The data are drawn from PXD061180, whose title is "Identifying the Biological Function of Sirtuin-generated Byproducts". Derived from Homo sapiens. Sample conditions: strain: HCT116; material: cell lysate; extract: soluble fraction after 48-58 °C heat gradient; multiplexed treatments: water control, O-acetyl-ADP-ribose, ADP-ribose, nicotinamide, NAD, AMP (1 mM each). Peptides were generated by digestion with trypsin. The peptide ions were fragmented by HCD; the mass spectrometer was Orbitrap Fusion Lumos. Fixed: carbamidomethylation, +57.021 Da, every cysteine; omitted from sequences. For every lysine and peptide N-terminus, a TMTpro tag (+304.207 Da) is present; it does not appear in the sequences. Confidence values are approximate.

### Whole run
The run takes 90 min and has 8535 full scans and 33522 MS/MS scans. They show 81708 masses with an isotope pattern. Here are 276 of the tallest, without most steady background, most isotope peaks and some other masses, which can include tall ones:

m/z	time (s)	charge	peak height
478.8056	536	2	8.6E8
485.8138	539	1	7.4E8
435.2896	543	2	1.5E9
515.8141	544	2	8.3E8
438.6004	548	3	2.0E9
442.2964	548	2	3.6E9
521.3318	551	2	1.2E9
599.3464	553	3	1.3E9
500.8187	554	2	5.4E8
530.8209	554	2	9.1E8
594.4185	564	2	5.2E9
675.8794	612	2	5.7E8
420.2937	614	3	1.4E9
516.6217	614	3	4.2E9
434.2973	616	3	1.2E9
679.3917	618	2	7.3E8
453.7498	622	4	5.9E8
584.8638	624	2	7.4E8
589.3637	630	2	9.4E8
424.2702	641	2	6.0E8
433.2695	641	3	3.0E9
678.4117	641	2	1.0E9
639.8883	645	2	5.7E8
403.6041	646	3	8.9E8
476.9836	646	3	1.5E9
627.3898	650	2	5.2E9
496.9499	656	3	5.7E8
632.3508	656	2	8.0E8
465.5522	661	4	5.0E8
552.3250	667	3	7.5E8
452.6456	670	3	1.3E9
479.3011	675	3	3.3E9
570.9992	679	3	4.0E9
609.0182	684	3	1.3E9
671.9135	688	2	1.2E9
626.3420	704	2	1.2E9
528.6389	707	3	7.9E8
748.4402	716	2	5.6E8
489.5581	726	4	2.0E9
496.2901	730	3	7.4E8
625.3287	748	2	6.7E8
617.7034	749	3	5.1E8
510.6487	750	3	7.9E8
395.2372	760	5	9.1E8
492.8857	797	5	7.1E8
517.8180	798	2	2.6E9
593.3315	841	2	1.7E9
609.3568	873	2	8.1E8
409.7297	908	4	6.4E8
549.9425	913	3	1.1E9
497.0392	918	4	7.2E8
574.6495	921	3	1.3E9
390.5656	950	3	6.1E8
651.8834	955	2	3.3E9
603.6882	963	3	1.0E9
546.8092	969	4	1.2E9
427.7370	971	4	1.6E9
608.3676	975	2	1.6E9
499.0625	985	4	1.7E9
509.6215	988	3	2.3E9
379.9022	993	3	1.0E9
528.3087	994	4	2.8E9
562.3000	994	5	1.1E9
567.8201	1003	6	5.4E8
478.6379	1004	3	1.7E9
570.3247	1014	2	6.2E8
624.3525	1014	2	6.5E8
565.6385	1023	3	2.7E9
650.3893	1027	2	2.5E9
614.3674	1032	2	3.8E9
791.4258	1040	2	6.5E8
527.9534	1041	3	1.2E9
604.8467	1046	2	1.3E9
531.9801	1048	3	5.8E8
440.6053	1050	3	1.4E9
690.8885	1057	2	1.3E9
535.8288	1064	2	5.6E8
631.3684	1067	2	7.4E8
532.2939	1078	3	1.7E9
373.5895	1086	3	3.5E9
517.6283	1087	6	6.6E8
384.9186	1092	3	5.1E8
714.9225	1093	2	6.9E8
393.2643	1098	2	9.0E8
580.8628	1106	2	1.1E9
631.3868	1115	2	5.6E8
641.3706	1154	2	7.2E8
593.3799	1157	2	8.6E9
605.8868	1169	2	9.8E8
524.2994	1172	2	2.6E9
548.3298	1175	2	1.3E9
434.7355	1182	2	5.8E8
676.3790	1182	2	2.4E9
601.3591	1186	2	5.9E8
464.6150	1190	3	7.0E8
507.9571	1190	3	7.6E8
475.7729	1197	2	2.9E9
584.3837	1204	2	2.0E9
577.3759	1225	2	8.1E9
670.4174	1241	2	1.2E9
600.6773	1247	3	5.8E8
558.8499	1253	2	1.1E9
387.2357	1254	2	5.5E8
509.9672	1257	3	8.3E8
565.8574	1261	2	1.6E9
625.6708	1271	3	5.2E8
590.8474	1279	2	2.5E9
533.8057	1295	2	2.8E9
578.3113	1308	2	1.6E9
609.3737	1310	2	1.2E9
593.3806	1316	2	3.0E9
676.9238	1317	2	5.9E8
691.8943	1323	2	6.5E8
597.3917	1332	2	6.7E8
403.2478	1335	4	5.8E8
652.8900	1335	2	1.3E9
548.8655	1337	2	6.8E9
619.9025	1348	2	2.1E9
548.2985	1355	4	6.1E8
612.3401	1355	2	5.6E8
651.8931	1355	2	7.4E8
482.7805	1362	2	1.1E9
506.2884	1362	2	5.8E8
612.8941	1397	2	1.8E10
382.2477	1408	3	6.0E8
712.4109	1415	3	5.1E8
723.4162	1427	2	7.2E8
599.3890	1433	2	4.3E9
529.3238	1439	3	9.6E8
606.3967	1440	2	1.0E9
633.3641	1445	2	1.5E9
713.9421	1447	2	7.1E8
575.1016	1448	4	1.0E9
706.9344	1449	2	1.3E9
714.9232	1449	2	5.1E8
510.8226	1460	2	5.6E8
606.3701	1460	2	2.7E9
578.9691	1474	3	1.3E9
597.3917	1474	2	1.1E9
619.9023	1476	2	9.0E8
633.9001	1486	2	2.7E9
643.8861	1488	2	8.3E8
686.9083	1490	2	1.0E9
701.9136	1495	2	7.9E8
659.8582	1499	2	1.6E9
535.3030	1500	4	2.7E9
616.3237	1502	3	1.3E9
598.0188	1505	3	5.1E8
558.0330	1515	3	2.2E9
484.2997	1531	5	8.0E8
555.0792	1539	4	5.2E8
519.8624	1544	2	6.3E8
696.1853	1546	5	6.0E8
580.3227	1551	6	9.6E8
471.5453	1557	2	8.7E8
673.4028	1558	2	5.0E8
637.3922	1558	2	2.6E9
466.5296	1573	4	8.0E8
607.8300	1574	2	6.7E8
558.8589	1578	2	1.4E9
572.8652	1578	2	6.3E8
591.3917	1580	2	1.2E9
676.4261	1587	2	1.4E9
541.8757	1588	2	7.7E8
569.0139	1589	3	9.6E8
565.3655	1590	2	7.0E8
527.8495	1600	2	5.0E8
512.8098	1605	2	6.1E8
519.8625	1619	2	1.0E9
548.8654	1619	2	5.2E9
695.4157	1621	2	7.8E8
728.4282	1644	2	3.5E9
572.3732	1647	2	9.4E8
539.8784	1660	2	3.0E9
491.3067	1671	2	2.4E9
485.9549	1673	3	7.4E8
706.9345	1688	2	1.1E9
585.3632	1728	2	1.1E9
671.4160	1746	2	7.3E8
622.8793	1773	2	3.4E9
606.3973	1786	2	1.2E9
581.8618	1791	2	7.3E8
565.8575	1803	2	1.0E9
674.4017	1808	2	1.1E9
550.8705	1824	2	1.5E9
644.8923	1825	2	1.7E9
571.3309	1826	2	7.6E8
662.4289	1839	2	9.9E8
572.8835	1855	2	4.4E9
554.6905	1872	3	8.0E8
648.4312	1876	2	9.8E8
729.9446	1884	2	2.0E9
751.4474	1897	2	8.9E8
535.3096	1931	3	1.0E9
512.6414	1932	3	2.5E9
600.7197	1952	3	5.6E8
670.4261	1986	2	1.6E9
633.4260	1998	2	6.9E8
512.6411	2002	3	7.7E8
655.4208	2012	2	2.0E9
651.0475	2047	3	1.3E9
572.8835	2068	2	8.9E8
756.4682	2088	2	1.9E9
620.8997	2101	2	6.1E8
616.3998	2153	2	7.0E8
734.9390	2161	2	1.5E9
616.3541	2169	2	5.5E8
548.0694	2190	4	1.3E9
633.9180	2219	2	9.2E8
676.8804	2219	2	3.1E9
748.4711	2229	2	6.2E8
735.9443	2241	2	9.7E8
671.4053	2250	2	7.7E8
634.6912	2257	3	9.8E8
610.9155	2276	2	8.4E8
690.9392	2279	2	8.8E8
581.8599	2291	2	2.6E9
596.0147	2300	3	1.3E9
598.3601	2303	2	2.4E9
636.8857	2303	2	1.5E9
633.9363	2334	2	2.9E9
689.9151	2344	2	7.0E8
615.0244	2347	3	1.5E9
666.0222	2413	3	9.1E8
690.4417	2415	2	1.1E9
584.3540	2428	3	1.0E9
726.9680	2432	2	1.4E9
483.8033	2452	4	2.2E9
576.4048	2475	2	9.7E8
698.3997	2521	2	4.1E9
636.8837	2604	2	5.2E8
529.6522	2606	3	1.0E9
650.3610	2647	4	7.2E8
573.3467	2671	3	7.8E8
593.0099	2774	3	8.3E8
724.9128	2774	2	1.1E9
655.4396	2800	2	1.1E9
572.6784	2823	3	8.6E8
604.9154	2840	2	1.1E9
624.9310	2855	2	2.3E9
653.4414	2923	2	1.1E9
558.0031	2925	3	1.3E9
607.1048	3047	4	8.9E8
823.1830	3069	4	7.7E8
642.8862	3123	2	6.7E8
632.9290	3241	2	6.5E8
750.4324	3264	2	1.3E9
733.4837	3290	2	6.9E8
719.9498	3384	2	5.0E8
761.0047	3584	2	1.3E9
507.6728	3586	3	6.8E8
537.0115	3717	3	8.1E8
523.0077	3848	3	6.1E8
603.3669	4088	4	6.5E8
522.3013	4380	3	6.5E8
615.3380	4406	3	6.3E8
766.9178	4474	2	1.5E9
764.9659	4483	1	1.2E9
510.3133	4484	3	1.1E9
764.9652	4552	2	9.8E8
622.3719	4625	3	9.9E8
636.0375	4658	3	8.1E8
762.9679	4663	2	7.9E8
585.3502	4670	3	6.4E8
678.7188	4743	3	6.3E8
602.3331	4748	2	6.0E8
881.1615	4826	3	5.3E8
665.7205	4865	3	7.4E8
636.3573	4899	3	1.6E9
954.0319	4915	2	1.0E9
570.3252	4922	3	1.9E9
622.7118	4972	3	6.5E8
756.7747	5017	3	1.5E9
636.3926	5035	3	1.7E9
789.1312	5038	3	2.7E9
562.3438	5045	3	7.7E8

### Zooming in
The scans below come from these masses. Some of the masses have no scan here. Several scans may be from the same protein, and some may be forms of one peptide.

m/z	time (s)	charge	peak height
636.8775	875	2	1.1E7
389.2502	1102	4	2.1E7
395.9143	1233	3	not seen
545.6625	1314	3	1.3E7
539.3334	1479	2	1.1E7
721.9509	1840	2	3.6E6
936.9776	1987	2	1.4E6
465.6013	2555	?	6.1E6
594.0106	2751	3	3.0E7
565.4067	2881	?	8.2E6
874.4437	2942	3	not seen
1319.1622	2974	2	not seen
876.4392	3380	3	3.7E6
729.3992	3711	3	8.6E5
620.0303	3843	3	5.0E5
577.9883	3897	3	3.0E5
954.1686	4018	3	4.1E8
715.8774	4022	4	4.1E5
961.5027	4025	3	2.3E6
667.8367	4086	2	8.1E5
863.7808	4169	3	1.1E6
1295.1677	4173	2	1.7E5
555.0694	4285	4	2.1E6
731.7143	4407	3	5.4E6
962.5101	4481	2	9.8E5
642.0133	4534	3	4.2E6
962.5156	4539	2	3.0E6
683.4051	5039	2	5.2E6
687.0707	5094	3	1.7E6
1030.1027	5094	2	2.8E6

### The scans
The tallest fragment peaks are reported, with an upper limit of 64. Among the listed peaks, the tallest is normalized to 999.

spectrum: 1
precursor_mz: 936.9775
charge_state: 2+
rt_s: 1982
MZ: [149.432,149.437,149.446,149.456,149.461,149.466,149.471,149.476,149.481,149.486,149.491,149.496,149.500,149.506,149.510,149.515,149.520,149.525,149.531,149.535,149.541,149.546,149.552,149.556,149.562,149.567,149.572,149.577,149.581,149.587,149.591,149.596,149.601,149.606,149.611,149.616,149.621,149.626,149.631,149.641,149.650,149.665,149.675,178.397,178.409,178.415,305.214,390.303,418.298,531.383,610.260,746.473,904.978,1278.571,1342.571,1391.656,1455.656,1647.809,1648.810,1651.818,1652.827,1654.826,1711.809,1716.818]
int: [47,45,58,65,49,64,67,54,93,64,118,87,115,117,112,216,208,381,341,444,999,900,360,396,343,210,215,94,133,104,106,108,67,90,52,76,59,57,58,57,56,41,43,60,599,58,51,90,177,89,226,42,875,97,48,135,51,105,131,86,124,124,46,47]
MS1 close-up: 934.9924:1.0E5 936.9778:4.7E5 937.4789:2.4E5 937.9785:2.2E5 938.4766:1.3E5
Peak annotations:
  305.21 whole tag
  390.30 a1
  418.30 b1
  531.38 b2
  610.26 y5
  746.47 b5
  904.98 p-CH4SO 2+
  1278.57 y13-CH4SO
  1342.57 y13
  1391.66 y14-CH4SO
  1455.66 y14
Best candidate: IISGAALM(+15.99)ADSSCTR
Probability correct: 0.60
Source protein: Catenin alpha-1 (CTNNA1, P35221) (or a close relative), if the peptide is right

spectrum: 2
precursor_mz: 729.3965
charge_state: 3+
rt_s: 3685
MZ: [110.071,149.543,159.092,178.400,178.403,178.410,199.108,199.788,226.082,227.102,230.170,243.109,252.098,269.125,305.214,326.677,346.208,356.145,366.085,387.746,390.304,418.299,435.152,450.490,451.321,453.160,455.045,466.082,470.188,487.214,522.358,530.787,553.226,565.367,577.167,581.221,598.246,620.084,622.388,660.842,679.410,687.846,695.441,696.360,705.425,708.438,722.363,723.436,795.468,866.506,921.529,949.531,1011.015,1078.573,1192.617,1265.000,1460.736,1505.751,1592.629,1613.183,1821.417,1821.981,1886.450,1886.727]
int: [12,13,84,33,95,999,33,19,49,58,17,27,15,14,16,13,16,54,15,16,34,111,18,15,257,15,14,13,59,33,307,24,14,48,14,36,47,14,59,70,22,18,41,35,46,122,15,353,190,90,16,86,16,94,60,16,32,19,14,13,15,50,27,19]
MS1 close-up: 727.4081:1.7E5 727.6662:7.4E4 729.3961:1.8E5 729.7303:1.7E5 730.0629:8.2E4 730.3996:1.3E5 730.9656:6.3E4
Peak annotations:
  159.09 Imm-W
  199.11 int(TP)
  227.10 int(PE)
  243.11 int(NQ)
  305.21 whole tag
  346.21 y3-NH3 2+
  356.15 int(PEE)
  390.30 a1
  418.30 b1
  451.32 y1
  470.19 int(PEEN)
  522.36 y2
  565.37 b2
  598.25 int(PEENQ)
  622.39 b3
  695.44 a4
  705.43 b4-H2O
  708.44 y3
  723.44 b4
  795.47 y4
  866.51 y5
  949.53 b6
  1078.57 b7
  1192.62 b8
  1460.74 b11-H2O
Best candidate: IFGTPEENQASWAK
Probability correct: 0.99
Source protein: Jupiter microtubule associated homolog 1 (JPT1, Q9UK76)

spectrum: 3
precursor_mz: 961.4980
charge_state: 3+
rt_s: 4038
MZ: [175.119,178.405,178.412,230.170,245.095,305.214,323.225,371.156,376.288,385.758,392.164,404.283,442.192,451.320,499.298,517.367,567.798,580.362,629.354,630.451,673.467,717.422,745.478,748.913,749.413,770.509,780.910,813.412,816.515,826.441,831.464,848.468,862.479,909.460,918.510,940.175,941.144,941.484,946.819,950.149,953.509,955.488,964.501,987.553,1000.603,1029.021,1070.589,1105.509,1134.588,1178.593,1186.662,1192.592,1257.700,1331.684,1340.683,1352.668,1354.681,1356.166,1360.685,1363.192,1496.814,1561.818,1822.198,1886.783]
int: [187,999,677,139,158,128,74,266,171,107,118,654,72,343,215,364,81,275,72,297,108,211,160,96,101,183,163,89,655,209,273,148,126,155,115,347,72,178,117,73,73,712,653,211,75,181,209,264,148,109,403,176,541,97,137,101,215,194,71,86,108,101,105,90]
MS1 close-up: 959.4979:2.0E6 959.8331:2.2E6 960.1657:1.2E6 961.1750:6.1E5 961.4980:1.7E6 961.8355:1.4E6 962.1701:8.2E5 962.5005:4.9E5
Peak annotations:
  175.12 y1
  305.21 whole tag
  376.29 a1
  404.28 b1
  499.30 y4
  517.37 b2
  673.47 b3
  826.44 y7
  955.49 y8
  964.50 b16 2+
  1029.02 b17 2+
  1105.51 y21 2+
  1192.59 b20 2+
  1354.68 b23 2+
Best candidate: VLRPPGGGSNFSLGFDEPTEQPVR + a sodium ion in place of a proton (+21.982 Da) (site open)
Probability correct: 0.40
Source protein: Jupiter microtubule associated homolog 1 (JPT1, Q9UK76), if the peptide is right

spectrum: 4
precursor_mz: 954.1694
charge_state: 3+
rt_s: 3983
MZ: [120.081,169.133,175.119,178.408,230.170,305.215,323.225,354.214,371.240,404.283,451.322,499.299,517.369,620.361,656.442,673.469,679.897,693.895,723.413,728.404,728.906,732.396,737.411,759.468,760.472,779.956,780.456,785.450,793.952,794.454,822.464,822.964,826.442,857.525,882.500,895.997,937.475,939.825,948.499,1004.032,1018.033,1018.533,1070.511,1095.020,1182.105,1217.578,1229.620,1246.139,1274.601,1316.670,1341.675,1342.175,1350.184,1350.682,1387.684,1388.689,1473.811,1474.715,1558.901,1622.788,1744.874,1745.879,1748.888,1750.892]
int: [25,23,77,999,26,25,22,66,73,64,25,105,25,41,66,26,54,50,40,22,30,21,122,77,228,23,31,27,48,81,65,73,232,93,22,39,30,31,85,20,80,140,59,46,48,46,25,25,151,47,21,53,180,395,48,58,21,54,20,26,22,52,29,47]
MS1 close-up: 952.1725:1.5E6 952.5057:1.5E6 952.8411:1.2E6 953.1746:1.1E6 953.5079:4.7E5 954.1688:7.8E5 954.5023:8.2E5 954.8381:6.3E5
Peak annotations:
  120.08 Imm-F
  175.12 y1
  305.22 whole tag
  354.21 y3-NH3
  371.24 y3
  404.28 b1
  499.30 y4
  517.37 b2
  620.36 b10 2+
  656.44 b3-NH3
  673.47 b3
  693.90 b11 2+
  728.40 b12-H2O 2+
  728.91 b12-H2O 2+ isotope
  737.41 b12 2+
  793.95 b13 2+
  794.45 b13 2+ isotope
  822.46 b14 2+
  822.96 b14 2+ isotope
  826.44 y7
  896.00 b15 2+
  937.48 y8-H2O
  948.50 p-NH3 3+
  1018.03 b17 2+
  1018.53 b17 2+ isotope
  1070.51 y9
  1217.58 y10
  1274.60 y11
  1387.68 y12
  1388.69 y12 isotope
  1473.81 b12
  1474.72 y13
Best candidate: VLRPPGGGSNFSLGFDEPTEQPVR
Probability correct: 0.99
Source protein: Jupiter microtubule associated homolog 1 (JPT1, Q9UK76)

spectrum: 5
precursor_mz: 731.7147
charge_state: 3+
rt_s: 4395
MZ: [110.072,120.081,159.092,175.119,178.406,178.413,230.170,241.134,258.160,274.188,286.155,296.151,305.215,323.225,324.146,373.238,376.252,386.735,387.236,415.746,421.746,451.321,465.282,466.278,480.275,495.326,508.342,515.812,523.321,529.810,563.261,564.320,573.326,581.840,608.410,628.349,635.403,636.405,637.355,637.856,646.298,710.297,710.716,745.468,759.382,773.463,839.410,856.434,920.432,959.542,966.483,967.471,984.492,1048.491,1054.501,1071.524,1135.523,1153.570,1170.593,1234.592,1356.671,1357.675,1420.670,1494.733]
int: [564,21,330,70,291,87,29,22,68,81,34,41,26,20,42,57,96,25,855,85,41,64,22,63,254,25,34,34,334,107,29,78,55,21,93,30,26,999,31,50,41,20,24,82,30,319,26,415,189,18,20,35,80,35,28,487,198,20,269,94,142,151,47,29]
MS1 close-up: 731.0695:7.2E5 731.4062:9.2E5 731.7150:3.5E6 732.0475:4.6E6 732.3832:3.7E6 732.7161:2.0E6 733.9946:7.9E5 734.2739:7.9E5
Peak annotations:
  110.07 Imm-H
  120.08 Imm-F
  159.09 Imm-W
  175.12 y1
  258.16 int(WV-CO)
  274.19 y2
  286.16 int(WV)
  296.15 int(HW-CO)
  305.22 whole tag
  324.15 int(HW)
  376.25 b1
  387.24 b4 2+
  480.28 b5 2+
  495.33 a2
  523.32 b2
  529.81 b6 2+
  563.26 y4
  564.32 b7-H2O 2+
  573.33 b7 2+
  608.41 a3
  628.35 b8-H2O 2+
  636.41 b3
  637.36 b8 2+
  646.30 y5-CH4SO
  710.30 y5
  745.47 a4
  759.38 y6-CH4SO
  773.46 b4
  856.43 y7-CH4SO
  920.43 y7
  959.54 b5
  984.49 y8-CH4SO
  1048.49 y8
  1071.52 y9-CH4SO
  1135.52 y9
  1170.59 y10-CH4SO
  1234.59 y10
  1356.67 y11-CH4SO
  1357.68 y11-CH4SO isotope
  1420.67 y11
Best candidate: AFIHWVSQPLM(+15.99)CEVR
Probability correct: 0.99
Source protein: Glutamine--tRNA ligase (QARS1, P47897)

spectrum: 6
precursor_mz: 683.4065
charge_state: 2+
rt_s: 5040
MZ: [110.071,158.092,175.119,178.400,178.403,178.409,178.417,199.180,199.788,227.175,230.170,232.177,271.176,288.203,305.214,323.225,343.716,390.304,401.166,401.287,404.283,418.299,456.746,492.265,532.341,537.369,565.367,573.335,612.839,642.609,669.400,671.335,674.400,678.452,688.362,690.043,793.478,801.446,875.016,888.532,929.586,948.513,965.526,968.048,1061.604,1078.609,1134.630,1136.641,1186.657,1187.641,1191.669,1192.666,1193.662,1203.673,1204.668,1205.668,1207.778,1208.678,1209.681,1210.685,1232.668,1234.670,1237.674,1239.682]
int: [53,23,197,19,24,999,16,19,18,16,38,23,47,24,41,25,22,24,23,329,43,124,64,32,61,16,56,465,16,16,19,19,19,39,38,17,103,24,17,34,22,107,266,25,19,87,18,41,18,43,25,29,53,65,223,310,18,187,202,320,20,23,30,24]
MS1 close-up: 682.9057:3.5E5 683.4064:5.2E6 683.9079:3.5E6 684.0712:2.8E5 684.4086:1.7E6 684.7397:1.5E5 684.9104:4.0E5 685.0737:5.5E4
Peak annotations:
  158.09 y1-NH3
  175.12 y1
  271.18 y2-NH3
  288.20 y2
  305.21 whole tag
  390.30 a1
  401.17 int(LDGD)
  401.29 y3
  418.30 b1
  537.37 a2
  565.37 b2
  573.34 y5
  671.34 y6-NH3
  674.40 p-H2O 2+
  678.45 b3
  688.36 y6
  793.48 b4
  801.45 y7
  948.51 y8
  965.53 b6
  1078.61 b7
Best candidate: LFLDGDILR
Probability correct: 0.99
Source protein: NACHT, LRR and PYD domains-containing protein 2 (NLRP2, Q9NX02) (or a close relative)

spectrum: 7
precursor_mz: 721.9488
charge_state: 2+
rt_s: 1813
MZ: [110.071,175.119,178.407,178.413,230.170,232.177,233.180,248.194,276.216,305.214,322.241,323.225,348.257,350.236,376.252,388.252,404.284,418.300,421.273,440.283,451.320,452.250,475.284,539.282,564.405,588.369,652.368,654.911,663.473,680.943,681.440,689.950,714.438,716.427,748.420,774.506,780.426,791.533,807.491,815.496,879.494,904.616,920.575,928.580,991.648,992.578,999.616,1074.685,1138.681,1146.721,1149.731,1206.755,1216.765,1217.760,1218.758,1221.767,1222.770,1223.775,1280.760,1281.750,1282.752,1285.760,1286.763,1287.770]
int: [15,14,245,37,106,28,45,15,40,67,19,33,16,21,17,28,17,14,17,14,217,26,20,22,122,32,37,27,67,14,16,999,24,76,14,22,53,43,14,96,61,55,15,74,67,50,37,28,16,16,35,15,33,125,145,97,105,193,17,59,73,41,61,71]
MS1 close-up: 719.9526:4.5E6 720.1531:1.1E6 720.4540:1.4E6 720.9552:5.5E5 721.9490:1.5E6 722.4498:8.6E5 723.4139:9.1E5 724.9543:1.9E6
Peak annotations:
  305.21 whole tag
  451.32 y1
  452.25 b1
  475.28 b2-CH4SO
  539.28 b2
  564.41 y2
  588.37 b3-CH4SO
  652.37 b3
  663.47 y3
  689.95 p-CH4SO 2+
  716.43 b4-CH4SO
  774.51 y4-NH3
  780.43 b4
  791.53 y4
  815.50 b5-CH4SO
  879.49 b5
  904.62 y5
  928.58 b6-CH4SO
  991.65 y6
  992.58 b6
Best candidate: M(+15.99)SLQVIK
Probability correct: 0.99
Source protein: NACHT, LRR and PYD domains-containing protein 2 (NLRP2, Q9NX02)

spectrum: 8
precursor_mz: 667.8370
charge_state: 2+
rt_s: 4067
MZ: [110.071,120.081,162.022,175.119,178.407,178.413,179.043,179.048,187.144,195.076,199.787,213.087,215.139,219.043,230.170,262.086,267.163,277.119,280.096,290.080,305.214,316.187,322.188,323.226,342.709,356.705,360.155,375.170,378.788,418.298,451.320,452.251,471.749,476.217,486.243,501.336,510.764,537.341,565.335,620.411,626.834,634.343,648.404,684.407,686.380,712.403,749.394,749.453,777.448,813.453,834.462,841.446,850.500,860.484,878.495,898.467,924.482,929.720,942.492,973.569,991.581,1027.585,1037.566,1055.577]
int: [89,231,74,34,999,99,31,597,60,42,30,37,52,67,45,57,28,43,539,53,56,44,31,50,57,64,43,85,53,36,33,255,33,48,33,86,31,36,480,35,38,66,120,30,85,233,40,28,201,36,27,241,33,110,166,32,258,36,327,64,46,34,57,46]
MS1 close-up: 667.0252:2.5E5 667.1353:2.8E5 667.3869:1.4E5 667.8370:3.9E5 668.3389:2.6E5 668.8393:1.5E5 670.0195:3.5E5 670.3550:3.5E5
Peak annotations:
  120.08 Imm-F
  179.05 y1
  187.14 int(TL-CO)
  215.14 int(TL)
  262.09 y2-H2O
  277.12 int(FE)
  280.10 y2
  305.21 whole tag
  316.19 int(TLT)
  375.17 y3-H2O
  452.25 b1
  476.22 y4-H2O
  501.34 b2-CH4SO
  537.34 a2
  565.34 b2
  648.40 b3-CH4SO
  684.41 a3
  712.40 b3
  777.45 b4-CH4SO
  813.45 a4
  841.45 b4
  878.50 b5-CH4SO
  924.48 b5-H2O
  942.49 b5
  991.58 b6-CH4SO
  1027.59 a6
  1037.57 b6-H2O
  1055.58 b6
Best candidate: M(+15.99)LFETLTC
Probability correct: 0.99
Source protein: NACHT, LRR and PYD domains-containing protein 2 (NLRP2, Q9NX02)

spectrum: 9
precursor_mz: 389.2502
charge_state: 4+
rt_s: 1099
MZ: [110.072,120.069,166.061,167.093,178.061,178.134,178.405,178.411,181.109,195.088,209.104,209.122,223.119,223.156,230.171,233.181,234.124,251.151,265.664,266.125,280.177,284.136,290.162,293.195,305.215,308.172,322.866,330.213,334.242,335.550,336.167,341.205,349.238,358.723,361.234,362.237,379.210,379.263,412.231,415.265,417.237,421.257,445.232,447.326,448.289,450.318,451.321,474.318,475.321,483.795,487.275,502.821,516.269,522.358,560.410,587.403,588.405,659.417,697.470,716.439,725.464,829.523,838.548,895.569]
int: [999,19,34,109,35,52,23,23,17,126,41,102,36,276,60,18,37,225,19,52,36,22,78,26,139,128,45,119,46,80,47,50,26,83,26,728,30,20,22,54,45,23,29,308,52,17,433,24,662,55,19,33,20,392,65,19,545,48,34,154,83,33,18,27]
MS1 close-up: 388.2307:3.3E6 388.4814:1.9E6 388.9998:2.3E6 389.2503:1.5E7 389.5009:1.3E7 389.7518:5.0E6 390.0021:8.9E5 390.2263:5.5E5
Peak annotations:
  110.07 Imm-H
  167.09 int(GH-CO)
  181.11 int(HA-CO)
  195.09 int(GH)
  209.10 int(HA)
  223.16 int(LH-CO)
  251.15 int(LH)
  266.13 int(GHA)
  305.22 whole tag
  308.17 int(HIG)
  322.87 y6 3+
  330.21 y3 2+
  334.24 a1
  358.72 y4 2+
  362.24 b1
  379.21 int(IGHA)
  415.27 y5 2+
  421.26 int(LHIG)
  445.23 int(HIGH)
  447.33 a2
  448.29 b6 2+
  451.32 y1
  475.32 b2
  483.80 y6 2+
  522.36 y2
  560.41 a3
  588.41 b3
  659.42 y3
  697.47 a4
  716.44 y4
  725.46 b4
  829.52 y5
  838.55 b5
  895.57 b6
Best candidate: GILHIGHAK
Probability correct: 0.99
Source protein: Glutamine--tRNA ligase (QARS1, P47897)

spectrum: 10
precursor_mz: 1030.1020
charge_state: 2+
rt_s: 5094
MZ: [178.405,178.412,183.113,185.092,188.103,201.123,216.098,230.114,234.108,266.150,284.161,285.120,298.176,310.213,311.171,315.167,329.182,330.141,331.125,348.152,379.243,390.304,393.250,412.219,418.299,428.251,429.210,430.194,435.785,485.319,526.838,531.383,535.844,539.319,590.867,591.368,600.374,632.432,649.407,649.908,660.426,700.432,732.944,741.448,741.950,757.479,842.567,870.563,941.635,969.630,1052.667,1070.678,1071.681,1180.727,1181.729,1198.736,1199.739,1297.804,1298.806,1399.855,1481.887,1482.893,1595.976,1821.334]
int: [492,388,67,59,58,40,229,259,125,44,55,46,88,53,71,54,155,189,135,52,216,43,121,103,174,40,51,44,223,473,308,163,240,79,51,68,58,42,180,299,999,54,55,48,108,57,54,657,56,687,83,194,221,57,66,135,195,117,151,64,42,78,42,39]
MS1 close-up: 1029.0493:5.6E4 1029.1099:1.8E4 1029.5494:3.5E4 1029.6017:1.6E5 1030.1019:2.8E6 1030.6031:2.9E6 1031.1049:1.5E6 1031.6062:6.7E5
Peak annotations:
  183.11 int(VT-H2O)
  201.12 int(VT)
  216.10 y2-H2O
  230.11 int(TQ)
  234.11 y2
  310.21 int(PLV)
  311.17 int(VTQ-H2O)
  315.17 int(VNT)
  329.18 int(VTQ)
  330.14 y3-H2O
  331.13 y3-NH3
  348.15 y3
  390.30 a1
  418.30 b1
  428.25 int(VTQV)
  429.21 y4-H2O
  430.19 y4-NH3
  531.38 b2
  539.32 int(PLVTQ)
  632.43 a3
  660.43 b3
  757.48 b4
  842.57 a5
  870.56 b5
  941.64 a6
  969.63 b6
  1052.67 b7-H2O
  1070.68 b7
  1071.68 b7 isotope
  1180.73 b8-H2O
  1181.73 b8-H2O isotope
  1198.74 b8
  1199.74 b8 isotope
  1297.80 b9
  1298.81 b9 isotope
  1481.89 b11-H2O
Best candidate: LLEPLVTQVTTLVNTN
Probability correct: 0.99
Source protein: Catenin alpha-1 (CTNNA1, P35221)

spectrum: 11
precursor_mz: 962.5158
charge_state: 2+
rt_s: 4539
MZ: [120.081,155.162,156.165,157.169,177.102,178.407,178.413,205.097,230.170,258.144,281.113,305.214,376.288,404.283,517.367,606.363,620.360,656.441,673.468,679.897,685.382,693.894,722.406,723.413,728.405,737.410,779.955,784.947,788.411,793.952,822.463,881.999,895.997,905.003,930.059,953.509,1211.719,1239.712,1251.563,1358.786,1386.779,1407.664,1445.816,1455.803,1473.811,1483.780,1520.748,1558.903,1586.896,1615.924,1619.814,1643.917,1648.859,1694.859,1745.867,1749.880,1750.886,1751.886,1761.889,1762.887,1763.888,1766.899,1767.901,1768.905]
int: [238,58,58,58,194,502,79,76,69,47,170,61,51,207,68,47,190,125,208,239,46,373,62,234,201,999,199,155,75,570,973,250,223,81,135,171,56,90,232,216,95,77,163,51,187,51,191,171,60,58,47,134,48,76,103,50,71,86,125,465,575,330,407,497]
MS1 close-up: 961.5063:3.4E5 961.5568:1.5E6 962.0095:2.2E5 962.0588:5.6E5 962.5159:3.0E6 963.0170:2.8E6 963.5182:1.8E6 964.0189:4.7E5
Compared with scan 4, this peptide measures about 936.47 Da lighter. Shared peaks include that scan's b3, b10 2+, b11 2+, b12, b12 2+, b13 2+, b14 2+ and b15 2+. Moved by the same mass: that scan's y10 to 281.11 (y2 here).
Peak annotations:
  120.08 Imm-F
  177.10 int(GF-CO)
  205.10 int(GF)
  258.14 int(SLG)
  281.11 y2
  305.21 whole tag
  376.29 a1
  404.28 b1
  517.37 b2
  620.36 b10 2+
  656.44 b3-NH3
  673.47 b3
  685.38 b11-NH3 2+
  693.89 b11 2+
  728.41 b12-H2O 2+
  737.41 b12 2+
  784.95 b13-H2O 2+
  793.95 b13 2+
  822.46 b14 2+
  896.00 b15 2+
  953.51 p-H2O 2+
  1211.72 a10
  1239.71 b10
  1251.56 y13
  1358.79 a11
  1386.78 b11
  1407.66 y14
  1445.82 a12
  1455.80 b12-H2O
  1473.81 b12
  1520.75 y15
  1558.90 a13
  1586.90 b13
  1615.92 a14
  1643.92 b14
Best candidate: VLRPPGGGSNFSLGFD
Probability correct: 0.99
Source protein: Jupiter microtubule associated homolog 1 (JPT1, Q9UK76)

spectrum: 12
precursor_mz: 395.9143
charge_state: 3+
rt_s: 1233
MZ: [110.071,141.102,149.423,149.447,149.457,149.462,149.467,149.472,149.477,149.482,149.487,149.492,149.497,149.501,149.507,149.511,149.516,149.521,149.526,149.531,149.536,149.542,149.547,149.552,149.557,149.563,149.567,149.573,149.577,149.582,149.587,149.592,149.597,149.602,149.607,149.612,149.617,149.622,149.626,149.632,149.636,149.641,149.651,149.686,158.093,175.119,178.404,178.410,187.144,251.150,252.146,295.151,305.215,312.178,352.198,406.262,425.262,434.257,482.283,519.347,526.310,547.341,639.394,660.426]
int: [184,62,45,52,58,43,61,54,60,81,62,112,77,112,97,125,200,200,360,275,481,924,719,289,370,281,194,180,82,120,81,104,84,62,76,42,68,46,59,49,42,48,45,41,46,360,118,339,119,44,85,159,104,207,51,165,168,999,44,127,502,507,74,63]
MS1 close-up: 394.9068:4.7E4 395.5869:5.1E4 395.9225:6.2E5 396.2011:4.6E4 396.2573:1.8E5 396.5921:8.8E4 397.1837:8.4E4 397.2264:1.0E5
Peak annotations:
  110.07 Imm-H
  158.09 y1-NH3
  175.12 y1
  295.15 y2-NH3
  305.22 whole tag
  312.18 y2
  352.20 int(TLH)
  406.26 a1
  425.26 y3
  434.26 b1
  519.35 a2
  526.31 y4
  547.34 b2
  639.39 y5
  660.43 b3
Best candidate: ELITLHR
Probability correct: 0.90
Source protein: Kinetochore-associated protein 1 (KNTC1, P50748)

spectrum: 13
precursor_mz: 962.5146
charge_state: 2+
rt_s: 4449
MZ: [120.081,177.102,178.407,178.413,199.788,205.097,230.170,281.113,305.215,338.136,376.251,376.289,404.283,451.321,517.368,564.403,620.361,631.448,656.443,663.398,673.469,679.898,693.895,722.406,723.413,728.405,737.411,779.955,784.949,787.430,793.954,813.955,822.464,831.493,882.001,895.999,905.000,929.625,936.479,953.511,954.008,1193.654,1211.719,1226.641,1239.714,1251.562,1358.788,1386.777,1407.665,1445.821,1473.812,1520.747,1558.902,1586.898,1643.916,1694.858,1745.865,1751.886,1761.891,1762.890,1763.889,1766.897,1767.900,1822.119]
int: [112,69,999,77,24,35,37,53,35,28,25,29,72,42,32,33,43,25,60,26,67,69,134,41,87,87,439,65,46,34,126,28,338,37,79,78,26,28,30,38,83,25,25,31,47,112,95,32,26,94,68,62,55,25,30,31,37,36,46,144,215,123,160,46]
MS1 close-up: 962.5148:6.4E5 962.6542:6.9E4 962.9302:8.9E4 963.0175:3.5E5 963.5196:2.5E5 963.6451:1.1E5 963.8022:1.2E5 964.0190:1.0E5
Same precursor as scan 11, but 2 min earlier. Recurring here: scan 11's b13 2+, b14, b14 2+, b15 2+, y2, y13, y14 and y15.
Peak annotations:
  120.08 Imm-F
  177.10 int(GF-CO)
  205.10 int(GF)
  281.11 y2
  305.22 whole tag
  338.14 y3
  376.29 a1
  404.28 b1
  517.37 b2
  620.36 b10 2+
  656.44 b3-NH3
  673.47 b3
  693.90 b11 2+
  728.41 b12-H2O 2+
  737.41 b12 2+
  784.95 b13-H2O 2+
  793.95 b13 2+
  813.96 b14-NH3 2+
  822.46 b14 2+
  896.00 b15 2+
  953.51 p-H2O 2+
  954.01 p-NH3 2+
  1211.72 a10
  1239.71 b10
  1251.56 y13
  1358.79 a11
  1386.78 b11
  1407.67 y14
  1445.82 a12
  1473.81 b12
  1520.75 y15
  1558.90 a13
  1586.90 b13
  1643.92 b14
Best candidate: VLRPPGGGSNFSLGFD
Probability correct: 0.99
Source protein: Jupiter microtubule associated homolog 1 (JPT1, Q9UK76)

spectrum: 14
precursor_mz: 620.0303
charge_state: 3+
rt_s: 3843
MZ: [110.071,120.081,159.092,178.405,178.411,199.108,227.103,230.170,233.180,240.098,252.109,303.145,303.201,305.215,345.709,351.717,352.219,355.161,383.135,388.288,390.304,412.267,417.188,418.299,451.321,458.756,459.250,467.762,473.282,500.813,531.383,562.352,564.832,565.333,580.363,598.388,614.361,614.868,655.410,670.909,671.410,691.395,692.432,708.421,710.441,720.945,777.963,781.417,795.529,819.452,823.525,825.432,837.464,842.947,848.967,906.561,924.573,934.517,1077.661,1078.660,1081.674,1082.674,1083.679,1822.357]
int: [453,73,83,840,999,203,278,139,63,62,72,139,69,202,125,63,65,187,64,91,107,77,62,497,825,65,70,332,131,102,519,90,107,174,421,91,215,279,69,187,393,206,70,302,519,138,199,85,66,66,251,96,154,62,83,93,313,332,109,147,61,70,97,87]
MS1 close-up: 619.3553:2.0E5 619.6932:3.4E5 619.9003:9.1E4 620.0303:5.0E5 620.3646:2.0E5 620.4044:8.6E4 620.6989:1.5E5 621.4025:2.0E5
Peak annotations: no assignments
Best candidate: unknown

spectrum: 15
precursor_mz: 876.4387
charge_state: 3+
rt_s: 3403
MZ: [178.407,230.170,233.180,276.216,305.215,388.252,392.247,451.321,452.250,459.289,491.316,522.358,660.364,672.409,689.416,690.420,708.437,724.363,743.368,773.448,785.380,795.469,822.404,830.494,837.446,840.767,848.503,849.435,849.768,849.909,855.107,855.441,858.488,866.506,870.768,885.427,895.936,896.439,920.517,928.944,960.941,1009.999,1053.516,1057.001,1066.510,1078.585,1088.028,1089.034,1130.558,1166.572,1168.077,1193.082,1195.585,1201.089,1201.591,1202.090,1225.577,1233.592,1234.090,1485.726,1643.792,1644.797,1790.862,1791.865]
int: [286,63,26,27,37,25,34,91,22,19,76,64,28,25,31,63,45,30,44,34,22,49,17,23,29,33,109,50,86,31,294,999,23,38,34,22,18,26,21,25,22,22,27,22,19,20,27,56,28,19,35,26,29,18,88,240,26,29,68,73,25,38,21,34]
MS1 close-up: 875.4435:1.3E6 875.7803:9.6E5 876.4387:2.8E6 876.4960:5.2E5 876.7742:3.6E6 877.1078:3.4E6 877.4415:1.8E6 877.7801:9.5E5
Against scan 2, the neutral mass is about 441.13 Da heavier. Recurring here: that scan's y1, y2, y3, y4 and y5.
Peak annotations:
  305.22 whole tag
  451.32 y1
  452.25 b1
  459.29 b2-CH4SO
  522.36 y2
  660.36 b4-CH4SO
  708.44 y3
  724.36 b4
  743.37 y10 2+
  773.45 b5-CH4SO
  785.38 y11-NH3 2+
  795.47 y4
  822.40 y12 2+
  837.45 b5
  848.50 y5-H2O
  855.11 p-CH4SO 3+
  866.51 y5
  870.77 p-NH3 3+
  895.94 y13 2+
  896.44 y13 2+ isotope
  920.52 b6-CH4SO
  1078.59 b8-CH4SO
  1485.73 y10
  1643.79 y12
  1644.80 y12 isotope
  1790.86 y13
  1791.87 y13 isotope
Best candidate: M(+15.99)ASNIFGTPEENQASWAK and a sodium ion in place of a proton (+21.982 Da), position not fixed by the fragments
Probability correct: 0.90
Source protein: Jupiter microtubule associated homolog 1 (JPT1, Q9UK76)

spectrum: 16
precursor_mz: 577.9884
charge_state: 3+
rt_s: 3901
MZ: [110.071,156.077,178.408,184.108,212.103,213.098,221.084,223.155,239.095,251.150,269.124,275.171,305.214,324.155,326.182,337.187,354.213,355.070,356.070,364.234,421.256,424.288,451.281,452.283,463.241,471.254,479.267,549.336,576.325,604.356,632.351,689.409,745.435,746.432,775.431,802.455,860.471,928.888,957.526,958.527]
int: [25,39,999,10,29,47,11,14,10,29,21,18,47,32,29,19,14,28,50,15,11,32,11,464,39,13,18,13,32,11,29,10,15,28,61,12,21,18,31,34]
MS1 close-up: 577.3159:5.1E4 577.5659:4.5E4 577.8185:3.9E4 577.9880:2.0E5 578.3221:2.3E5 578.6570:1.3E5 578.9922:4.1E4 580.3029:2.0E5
Peak annotations:
  110.07 Imm-H
  156.08 y1
  213.10 y2
  269.12 int(PNG)
  305.21 whole tag
  324.16 int(PPE)
  326.18 y3
  364.23 int(ILH)
  421.26 int(GILH)
  424.29 a1
  452.28 b1
  463.24 y4
  479.27 y9 2+
  549.34 b2
  576.33 y5
  632.35 int(PNGILH)
  689.41 y6
  746.43 y7
  775.43 b4
  860.47 y8
  957.53 y9
  958.53 y9 isotope
Best candidate: FPPEPNGILHIGH
Probability correct: 0.99
Source protein: Glutamine--tRNA ligase (QARS1, P47897)

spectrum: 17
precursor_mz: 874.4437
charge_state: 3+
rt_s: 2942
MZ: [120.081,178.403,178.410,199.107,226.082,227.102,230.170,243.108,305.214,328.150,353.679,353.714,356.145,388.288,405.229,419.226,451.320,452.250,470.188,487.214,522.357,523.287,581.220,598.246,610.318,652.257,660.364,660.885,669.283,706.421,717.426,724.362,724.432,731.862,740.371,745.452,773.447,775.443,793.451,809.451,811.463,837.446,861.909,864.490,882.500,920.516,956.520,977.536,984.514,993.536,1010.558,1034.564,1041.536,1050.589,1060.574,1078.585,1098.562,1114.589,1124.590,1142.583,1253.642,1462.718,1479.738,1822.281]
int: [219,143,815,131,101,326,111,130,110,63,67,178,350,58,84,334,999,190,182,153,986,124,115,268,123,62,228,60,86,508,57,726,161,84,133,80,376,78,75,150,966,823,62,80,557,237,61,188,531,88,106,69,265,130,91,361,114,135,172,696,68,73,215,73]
Against scan 15, this peptide measures about 5.98 Da lighter. Shared peaks include that scan's b1, b4, b5, y1 and y2. Moved by the same mass, divided by the ion's charge: that scan's y10 to 1479.74, y10 2+ to 740.37.
Peak annotations:
  120.08 Imm-F
  199.11 int(TP)
  227.10 int(PE)
  243.11 int(NQ)
  305.21 whole tag
  328.15 int(TPE)
  356.15 int(PEE)
  419.23 int(IFGT)
  451.32 y1
  452.25 b1
  470.19 int(PEEN)
  522.36 y2
  523.29 b2
  598.25 int(PEENQ)
  610.32 b3
  660.36 b4-CH4SO
  669.28 int(PEENQA)
  706.42 y3-H2O
  724.36 b4
  724.43 y3
  731.86 y10-NH3 2+
  740.37 y10 2+
  773.45 b5-CH4SO
  793.45 y4-H2O
  809.45 a5
  811.46 y4
  837.45 b5
  864.49 y5-H2O
  882.50 y5
  920.52 b6-CH4SO
  956.52 a6
  977.54 b7-CH4SO
  984.51 b6
  993.54 y6-NH3
  1010.56 y6
  1041.54 b7
  1078.59 b8-CH4SO
  1114.59 a8
  1142.58 b8
  1253.64 y8
  1462.72 y10-NH3
  1479.74 y10
Best candidate: M(+15.99)ASNIFGTPEENQASW(+15.99)AK
Probability correct: 0.90
Source protein: Jupiter microtubule associated homolog 1 (JPT1, Q9UK76)

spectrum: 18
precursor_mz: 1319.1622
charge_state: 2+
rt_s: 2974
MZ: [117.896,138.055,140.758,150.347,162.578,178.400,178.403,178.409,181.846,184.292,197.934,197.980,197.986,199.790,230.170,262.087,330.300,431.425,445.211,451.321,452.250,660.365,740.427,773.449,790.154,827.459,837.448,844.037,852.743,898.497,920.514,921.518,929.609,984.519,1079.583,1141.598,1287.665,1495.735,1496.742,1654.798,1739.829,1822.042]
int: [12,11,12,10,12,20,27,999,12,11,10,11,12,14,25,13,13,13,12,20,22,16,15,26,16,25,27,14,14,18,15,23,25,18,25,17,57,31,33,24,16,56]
Peak annotations:
  451.32 y1
  452.25 b1
  660.37 b4-CH4SO
  740.43 y3
  773.45 b5-CH4SO
  827.46 y4
  837.45 b5
  898.50 y5
  920.51 b6-CH4SO
  984.52 b6
  1495.74 y10
  1496.74 y10 isotope
  1739.83 b13
Best candidate: M(+15.99)ASNIFGTPEENQASW(+31.99)AK
Probability correct: 0.40
Source protein: Jupiter microtubule associated homolog 1 (JPT1, Q9UK76), if the peptide is right

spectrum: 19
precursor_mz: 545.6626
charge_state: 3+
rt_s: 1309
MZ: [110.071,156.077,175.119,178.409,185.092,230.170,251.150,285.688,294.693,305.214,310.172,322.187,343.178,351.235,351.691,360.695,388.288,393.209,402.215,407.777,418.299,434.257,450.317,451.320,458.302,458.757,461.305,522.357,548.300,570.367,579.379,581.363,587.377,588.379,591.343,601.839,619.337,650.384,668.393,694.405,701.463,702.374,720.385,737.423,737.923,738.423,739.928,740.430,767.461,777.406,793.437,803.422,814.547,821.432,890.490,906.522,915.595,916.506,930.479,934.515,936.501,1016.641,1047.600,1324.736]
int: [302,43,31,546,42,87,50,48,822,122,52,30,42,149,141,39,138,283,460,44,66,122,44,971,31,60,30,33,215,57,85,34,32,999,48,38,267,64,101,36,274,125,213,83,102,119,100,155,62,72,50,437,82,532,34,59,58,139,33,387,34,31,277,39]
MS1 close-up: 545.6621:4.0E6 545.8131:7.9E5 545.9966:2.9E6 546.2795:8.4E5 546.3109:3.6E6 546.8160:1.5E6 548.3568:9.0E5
Peak annotations:
  110.07 Imm-H
  251.15 int(LH)
  294.69 y2 2+
  305.21 whole tag
  351.24 y3 2+
  407.78 y4 2+
  434.26 b1
  451.32 y1
  458.30 y5 2+
  548.30 b2
  570.37 y2-H2O
  588.38 y2
  591.34 a3
  619.34 b3
  701.46 y3
  702.37 b4-H2O
  720.39 b4
  793.44 a5
  803.42 b5-H2O
  814.55 y4
  821.43 b5
  906.52 a6
  915.60 y5
  916.51 b6-H2O
  934.52 b6
  1016.64 y6
  1047.60 b7
Best candidate: ENATTLLHK
Probability correct: 0.99
Source protein: Kinetochore-associated protein 1 (KNTC1, P50748)

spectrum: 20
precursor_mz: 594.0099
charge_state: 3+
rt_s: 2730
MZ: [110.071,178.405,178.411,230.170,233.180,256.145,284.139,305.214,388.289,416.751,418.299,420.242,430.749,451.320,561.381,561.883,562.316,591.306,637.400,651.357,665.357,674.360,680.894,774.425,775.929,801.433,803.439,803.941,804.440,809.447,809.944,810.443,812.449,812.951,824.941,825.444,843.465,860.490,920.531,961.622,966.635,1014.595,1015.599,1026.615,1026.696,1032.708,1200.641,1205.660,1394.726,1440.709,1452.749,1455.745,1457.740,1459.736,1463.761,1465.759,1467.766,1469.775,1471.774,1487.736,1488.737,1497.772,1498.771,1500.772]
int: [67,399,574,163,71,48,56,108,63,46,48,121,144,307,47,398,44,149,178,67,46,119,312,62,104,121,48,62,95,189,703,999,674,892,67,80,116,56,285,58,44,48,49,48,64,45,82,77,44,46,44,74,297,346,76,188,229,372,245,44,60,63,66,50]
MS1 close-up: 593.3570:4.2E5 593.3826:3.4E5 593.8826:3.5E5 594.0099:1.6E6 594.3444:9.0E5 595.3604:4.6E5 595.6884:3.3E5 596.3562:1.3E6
Peak annotations:
  305.21 whole tag
  420.24 b1
  430.75 b5 2+
  451.32 y1
  591.31 b3
  637.40 y2
  665.36 b8 2+
  680.89 y8 2+
  843.47 b5-NH3
  860.49 b5
  920.53 y4
Best candidate: DGNLRPWWK
Probability correct: 0.99
Source protein: Endothelin-converting enzyme 1 (ECE1, P42892)

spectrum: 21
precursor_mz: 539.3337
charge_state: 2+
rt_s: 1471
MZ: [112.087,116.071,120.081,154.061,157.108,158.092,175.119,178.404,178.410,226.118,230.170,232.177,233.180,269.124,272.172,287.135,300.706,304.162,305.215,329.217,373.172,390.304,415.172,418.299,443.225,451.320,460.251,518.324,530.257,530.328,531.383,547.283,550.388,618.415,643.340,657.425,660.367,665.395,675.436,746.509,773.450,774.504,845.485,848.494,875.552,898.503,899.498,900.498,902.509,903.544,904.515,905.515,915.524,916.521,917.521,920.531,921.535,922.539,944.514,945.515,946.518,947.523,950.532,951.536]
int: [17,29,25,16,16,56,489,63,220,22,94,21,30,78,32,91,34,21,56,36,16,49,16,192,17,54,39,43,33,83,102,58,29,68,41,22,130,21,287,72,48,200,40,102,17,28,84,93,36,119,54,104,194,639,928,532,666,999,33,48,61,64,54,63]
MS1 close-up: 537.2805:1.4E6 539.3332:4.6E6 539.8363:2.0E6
Peak annotations:
  112.09 Imm-R-NH3
  157.11 y1-H2O
  158.09 y1-NH3
  175.12 y1
  287.14 y2-NH3
  304.16 y2
  305.22 whole tag
  373.17 int(SGVE)
  390.30 a1
  418.30 b1
  443.23 y4-NH3
  460.25 y4
  530.26 y5-NH3
  530.33 p-H2O 2+
  531.38 b2
  547.28 y5
  618.42 b3
  643.34 y6-NH3
  657.43 b4-H2O
  660.37 y6
  675.44 b4
  746.51 a5
  774.50 b5
  875.55 a6
  903.54 b6
Best candidate: LLSGVER
Probability correct: 0.99
Source protein: NACHT, LRR and PYD domains-containing protein 2 (NLRP2, Q9NX02)

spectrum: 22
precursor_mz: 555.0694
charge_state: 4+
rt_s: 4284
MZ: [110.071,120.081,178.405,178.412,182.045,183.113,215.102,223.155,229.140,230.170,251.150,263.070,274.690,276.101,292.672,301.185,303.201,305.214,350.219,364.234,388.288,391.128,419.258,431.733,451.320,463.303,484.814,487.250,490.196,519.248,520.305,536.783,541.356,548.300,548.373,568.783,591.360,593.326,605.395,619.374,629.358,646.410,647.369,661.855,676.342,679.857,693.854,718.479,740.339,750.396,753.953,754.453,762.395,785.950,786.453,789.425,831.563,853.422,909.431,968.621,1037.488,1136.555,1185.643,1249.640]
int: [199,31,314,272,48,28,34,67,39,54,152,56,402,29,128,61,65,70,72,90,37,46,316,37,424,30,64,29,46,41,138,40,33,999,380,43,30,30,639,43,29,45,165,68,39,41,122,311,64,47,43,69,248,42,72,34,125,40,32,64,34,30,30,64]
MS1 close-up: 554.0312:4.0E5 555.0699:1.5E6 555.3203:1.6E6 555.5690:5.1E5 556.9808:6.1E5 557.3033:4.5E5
Peak annotations:
  110.07 Imm-H
  215.10 int(VD)
  223.16 int(LH-CO)
  251.15 int(LH)
  263.07 int(DM(+15.99))
  274.69 y2 2+
  276.10 int(M(+15.99)Q)
  303.20 y3 2+
  305.21 whole tag
  350.22 int(VLH)
  364.23 int(LHL)
  391.13 int(DM(+15.99)Q)
  419.26 b1
  451.32 y1
  463.30 int(VLHL)
  484.81 y6 2+
  490.20 int(VDM(+15.99)Q)
  520.31 a2
  541.36 y7 2+
  548.30 b2
  548.37 y2
  605.40 y3
  619.37 a3
  629.36 b3-H2O
  646.41 y9-NH3 2+
  647.37 b3
  693.85 b9 2+
  718.48 y4
  750.40 b10 2+
  753.95 y11-CH4SO 2+
  754.45 y11-CH4SO 2+ isotope
  762.40 b4
  785.95 y11 2+
  786.45 y11 2+ isotope
  831.56 y5
  909.43 b5
  968.62 y6
  1037.49 b6
  1136.56 b7
  1185.64 b8-CH4SO
  1249.64 b8
Best candidate: NEVDM(+15.99)QVLHLLGPK
Probability correct: 0.99
Source protein: Glutamine--tRNA ligase (QARS1, P47897)

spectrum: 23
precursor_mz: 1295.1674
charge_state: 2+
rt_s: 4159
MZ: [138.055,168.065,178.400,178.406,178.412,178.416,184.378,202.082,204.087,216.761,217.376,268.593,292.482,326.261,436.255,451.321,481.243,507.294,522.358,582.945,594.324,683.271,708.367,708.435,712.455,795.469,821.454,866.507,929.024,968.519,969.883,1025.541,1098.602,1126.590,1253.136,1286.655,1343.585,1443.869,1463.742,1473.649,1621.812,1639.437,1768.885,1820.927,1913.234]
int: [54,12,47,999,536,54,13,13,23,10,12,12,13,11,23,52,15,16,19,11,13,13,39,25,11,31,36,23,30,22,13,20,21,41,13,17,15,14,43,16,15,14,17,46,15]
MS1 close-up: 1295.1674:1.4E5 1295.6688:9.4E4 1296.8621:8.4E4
Relative to scan 2, the neutral mass is about 403.15 Da heavier. Recurring here: scan 2's y1, y2, y3, y4 and y5. Moved by the same mass: that scan's b1 to 821.45 (b5 here), b2 to 968.52 (b6 here), b3 to 1025.54 (b7 here), b4 to 1126.59 (b8 here).
Peak annotations:
  436.26 b1
  451.32 y1
  507.29 b2
  522.36 y2
  594.32 b3
  708.37 b4
  708.44 y3
  795.47 y4
  821.45 b5
  866.51 y5
  968.52 b6
  1025.54 b7
  1098.60 a8
  1126.59 b8
  1286.66 p-NH3 2+
  1463.74 y10
  1621.81 y12
  1768.89 y13
Best candidate: MASNIFGTPEENQASWAK
Probability correct: 0.99
Source protein: Jupiter microtubule associated homolog 1 (JPT1, Q9UK76)

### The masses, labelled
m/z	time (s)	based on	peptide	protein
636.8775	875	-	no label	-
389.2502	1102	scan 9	GILHIGHAK	QARS1
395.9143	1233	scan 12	ELITLHR	KNTC1
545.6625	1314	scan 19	ENATTLLHK	KNTC1
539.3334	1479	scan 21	LLSGVER	NLRP2
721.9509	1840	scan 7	M(+15.99)SLQVIK	NLRP2
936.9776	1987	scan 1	IISGAALM(+15.99)ADSSCTR (uncertain)	CTNNA1 (or a close relative), if the peptide is right
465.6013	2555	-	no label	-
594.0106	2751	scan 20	DGNLRPWWK	ECE1
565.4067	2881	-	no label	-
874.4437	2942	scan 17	M(+15.99)ASNIFGTPEENQASW(+15.99)AK	JPT1
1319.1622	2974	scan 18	M(+15.99)ASNIFGTPEENQASW(+31.99)AK (only a guess)	JPT1, if the peptide is right
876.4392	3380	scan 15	M(+15.99)ASNIFGTPEENQASWAK with a sodium ion in place of a proton (+21.982 Da); the site is not settled	JPT1
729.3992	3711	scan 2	IFGTPEENQASWAK	JPT1
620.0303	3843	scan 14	no label	-
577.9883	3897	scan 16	FPPEPNGILHIGH	QARS1
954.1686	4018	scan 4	VLRPPGGGSNFSLGFDEPTEQPVR	JPT1
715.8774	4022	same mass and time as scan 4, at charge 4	VLRPPGGGSNFSLGFDEPTEQPVR	JPT1
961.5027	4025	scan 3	VLRPPGGGSNFSLGFDEPTEQPVR and a sodium ion in place of a proton (+21.982 Da), position not fixed by the fragments (only a guess)	JPT1, if the peptide is right
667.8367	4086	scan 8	M(+15.99)LFETLTC	NLRP2
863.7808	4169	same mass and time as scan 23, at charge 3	MASNIFGTPEENQASWAK	JPT1
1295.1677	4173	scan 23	MASNIFGTPEENQASWAK	JPT1
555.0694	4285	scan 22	NEVDM(+15.99)QVLHLLGPK	QARS1
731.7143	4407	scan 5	AFIHWVSQPLM(+15.99)CEVR	QARS1
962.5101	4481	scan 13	VLRPPGGGSNFSLGFD	JPT1
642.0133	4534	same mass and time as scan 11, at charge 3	VLRPPGGGSNFSLGFD	JPT1
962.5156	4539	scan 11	VLRPPGGGSNFSLGFD	JPT1
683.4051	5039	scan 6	LFLDGDILR	NLRP2 (or a close relative)
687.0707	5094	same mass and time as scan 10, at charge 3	LLEPLVTQVTTLVNTN	CTNNA1
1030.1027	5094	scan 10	LLEPLVTQVTTLVNTN	CTNNA1

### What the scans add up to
- Scans 2, 4, 11, 13, 15, 17 and 23: 4 peptides of Jupiter microtubule associated homolog 1 (JPT1, Q9UK76). These scans cover residues 20-43 and 47-64 of its 154 residues. Scans 3 and 18 may belong here too.
- Scans 5, 9, 16 and 22: 4 peptides of Glutamine--tRNA ligase (QARS1, P47897). These scans cover residues 167-180, 268-282 and 676-690 of its 775 residues.
- Scans 6, 7, 8 and 21: 4 peptides of NACHT, LRR and PYD domains-containing protein 2 (NLRP2, Q9NX02). These scans cover residues 482-490, 538-544, 653-659 and 1001-1008 of its 1062 residues. 1 of the peptides could also come from a close relative.
- Scans 12 and 19: 2 peptides of Kinetochore-associated protein 1 (KNTC1, P50748). These scans cover residues 694-700 and 1325-1333 of its 2209 residues.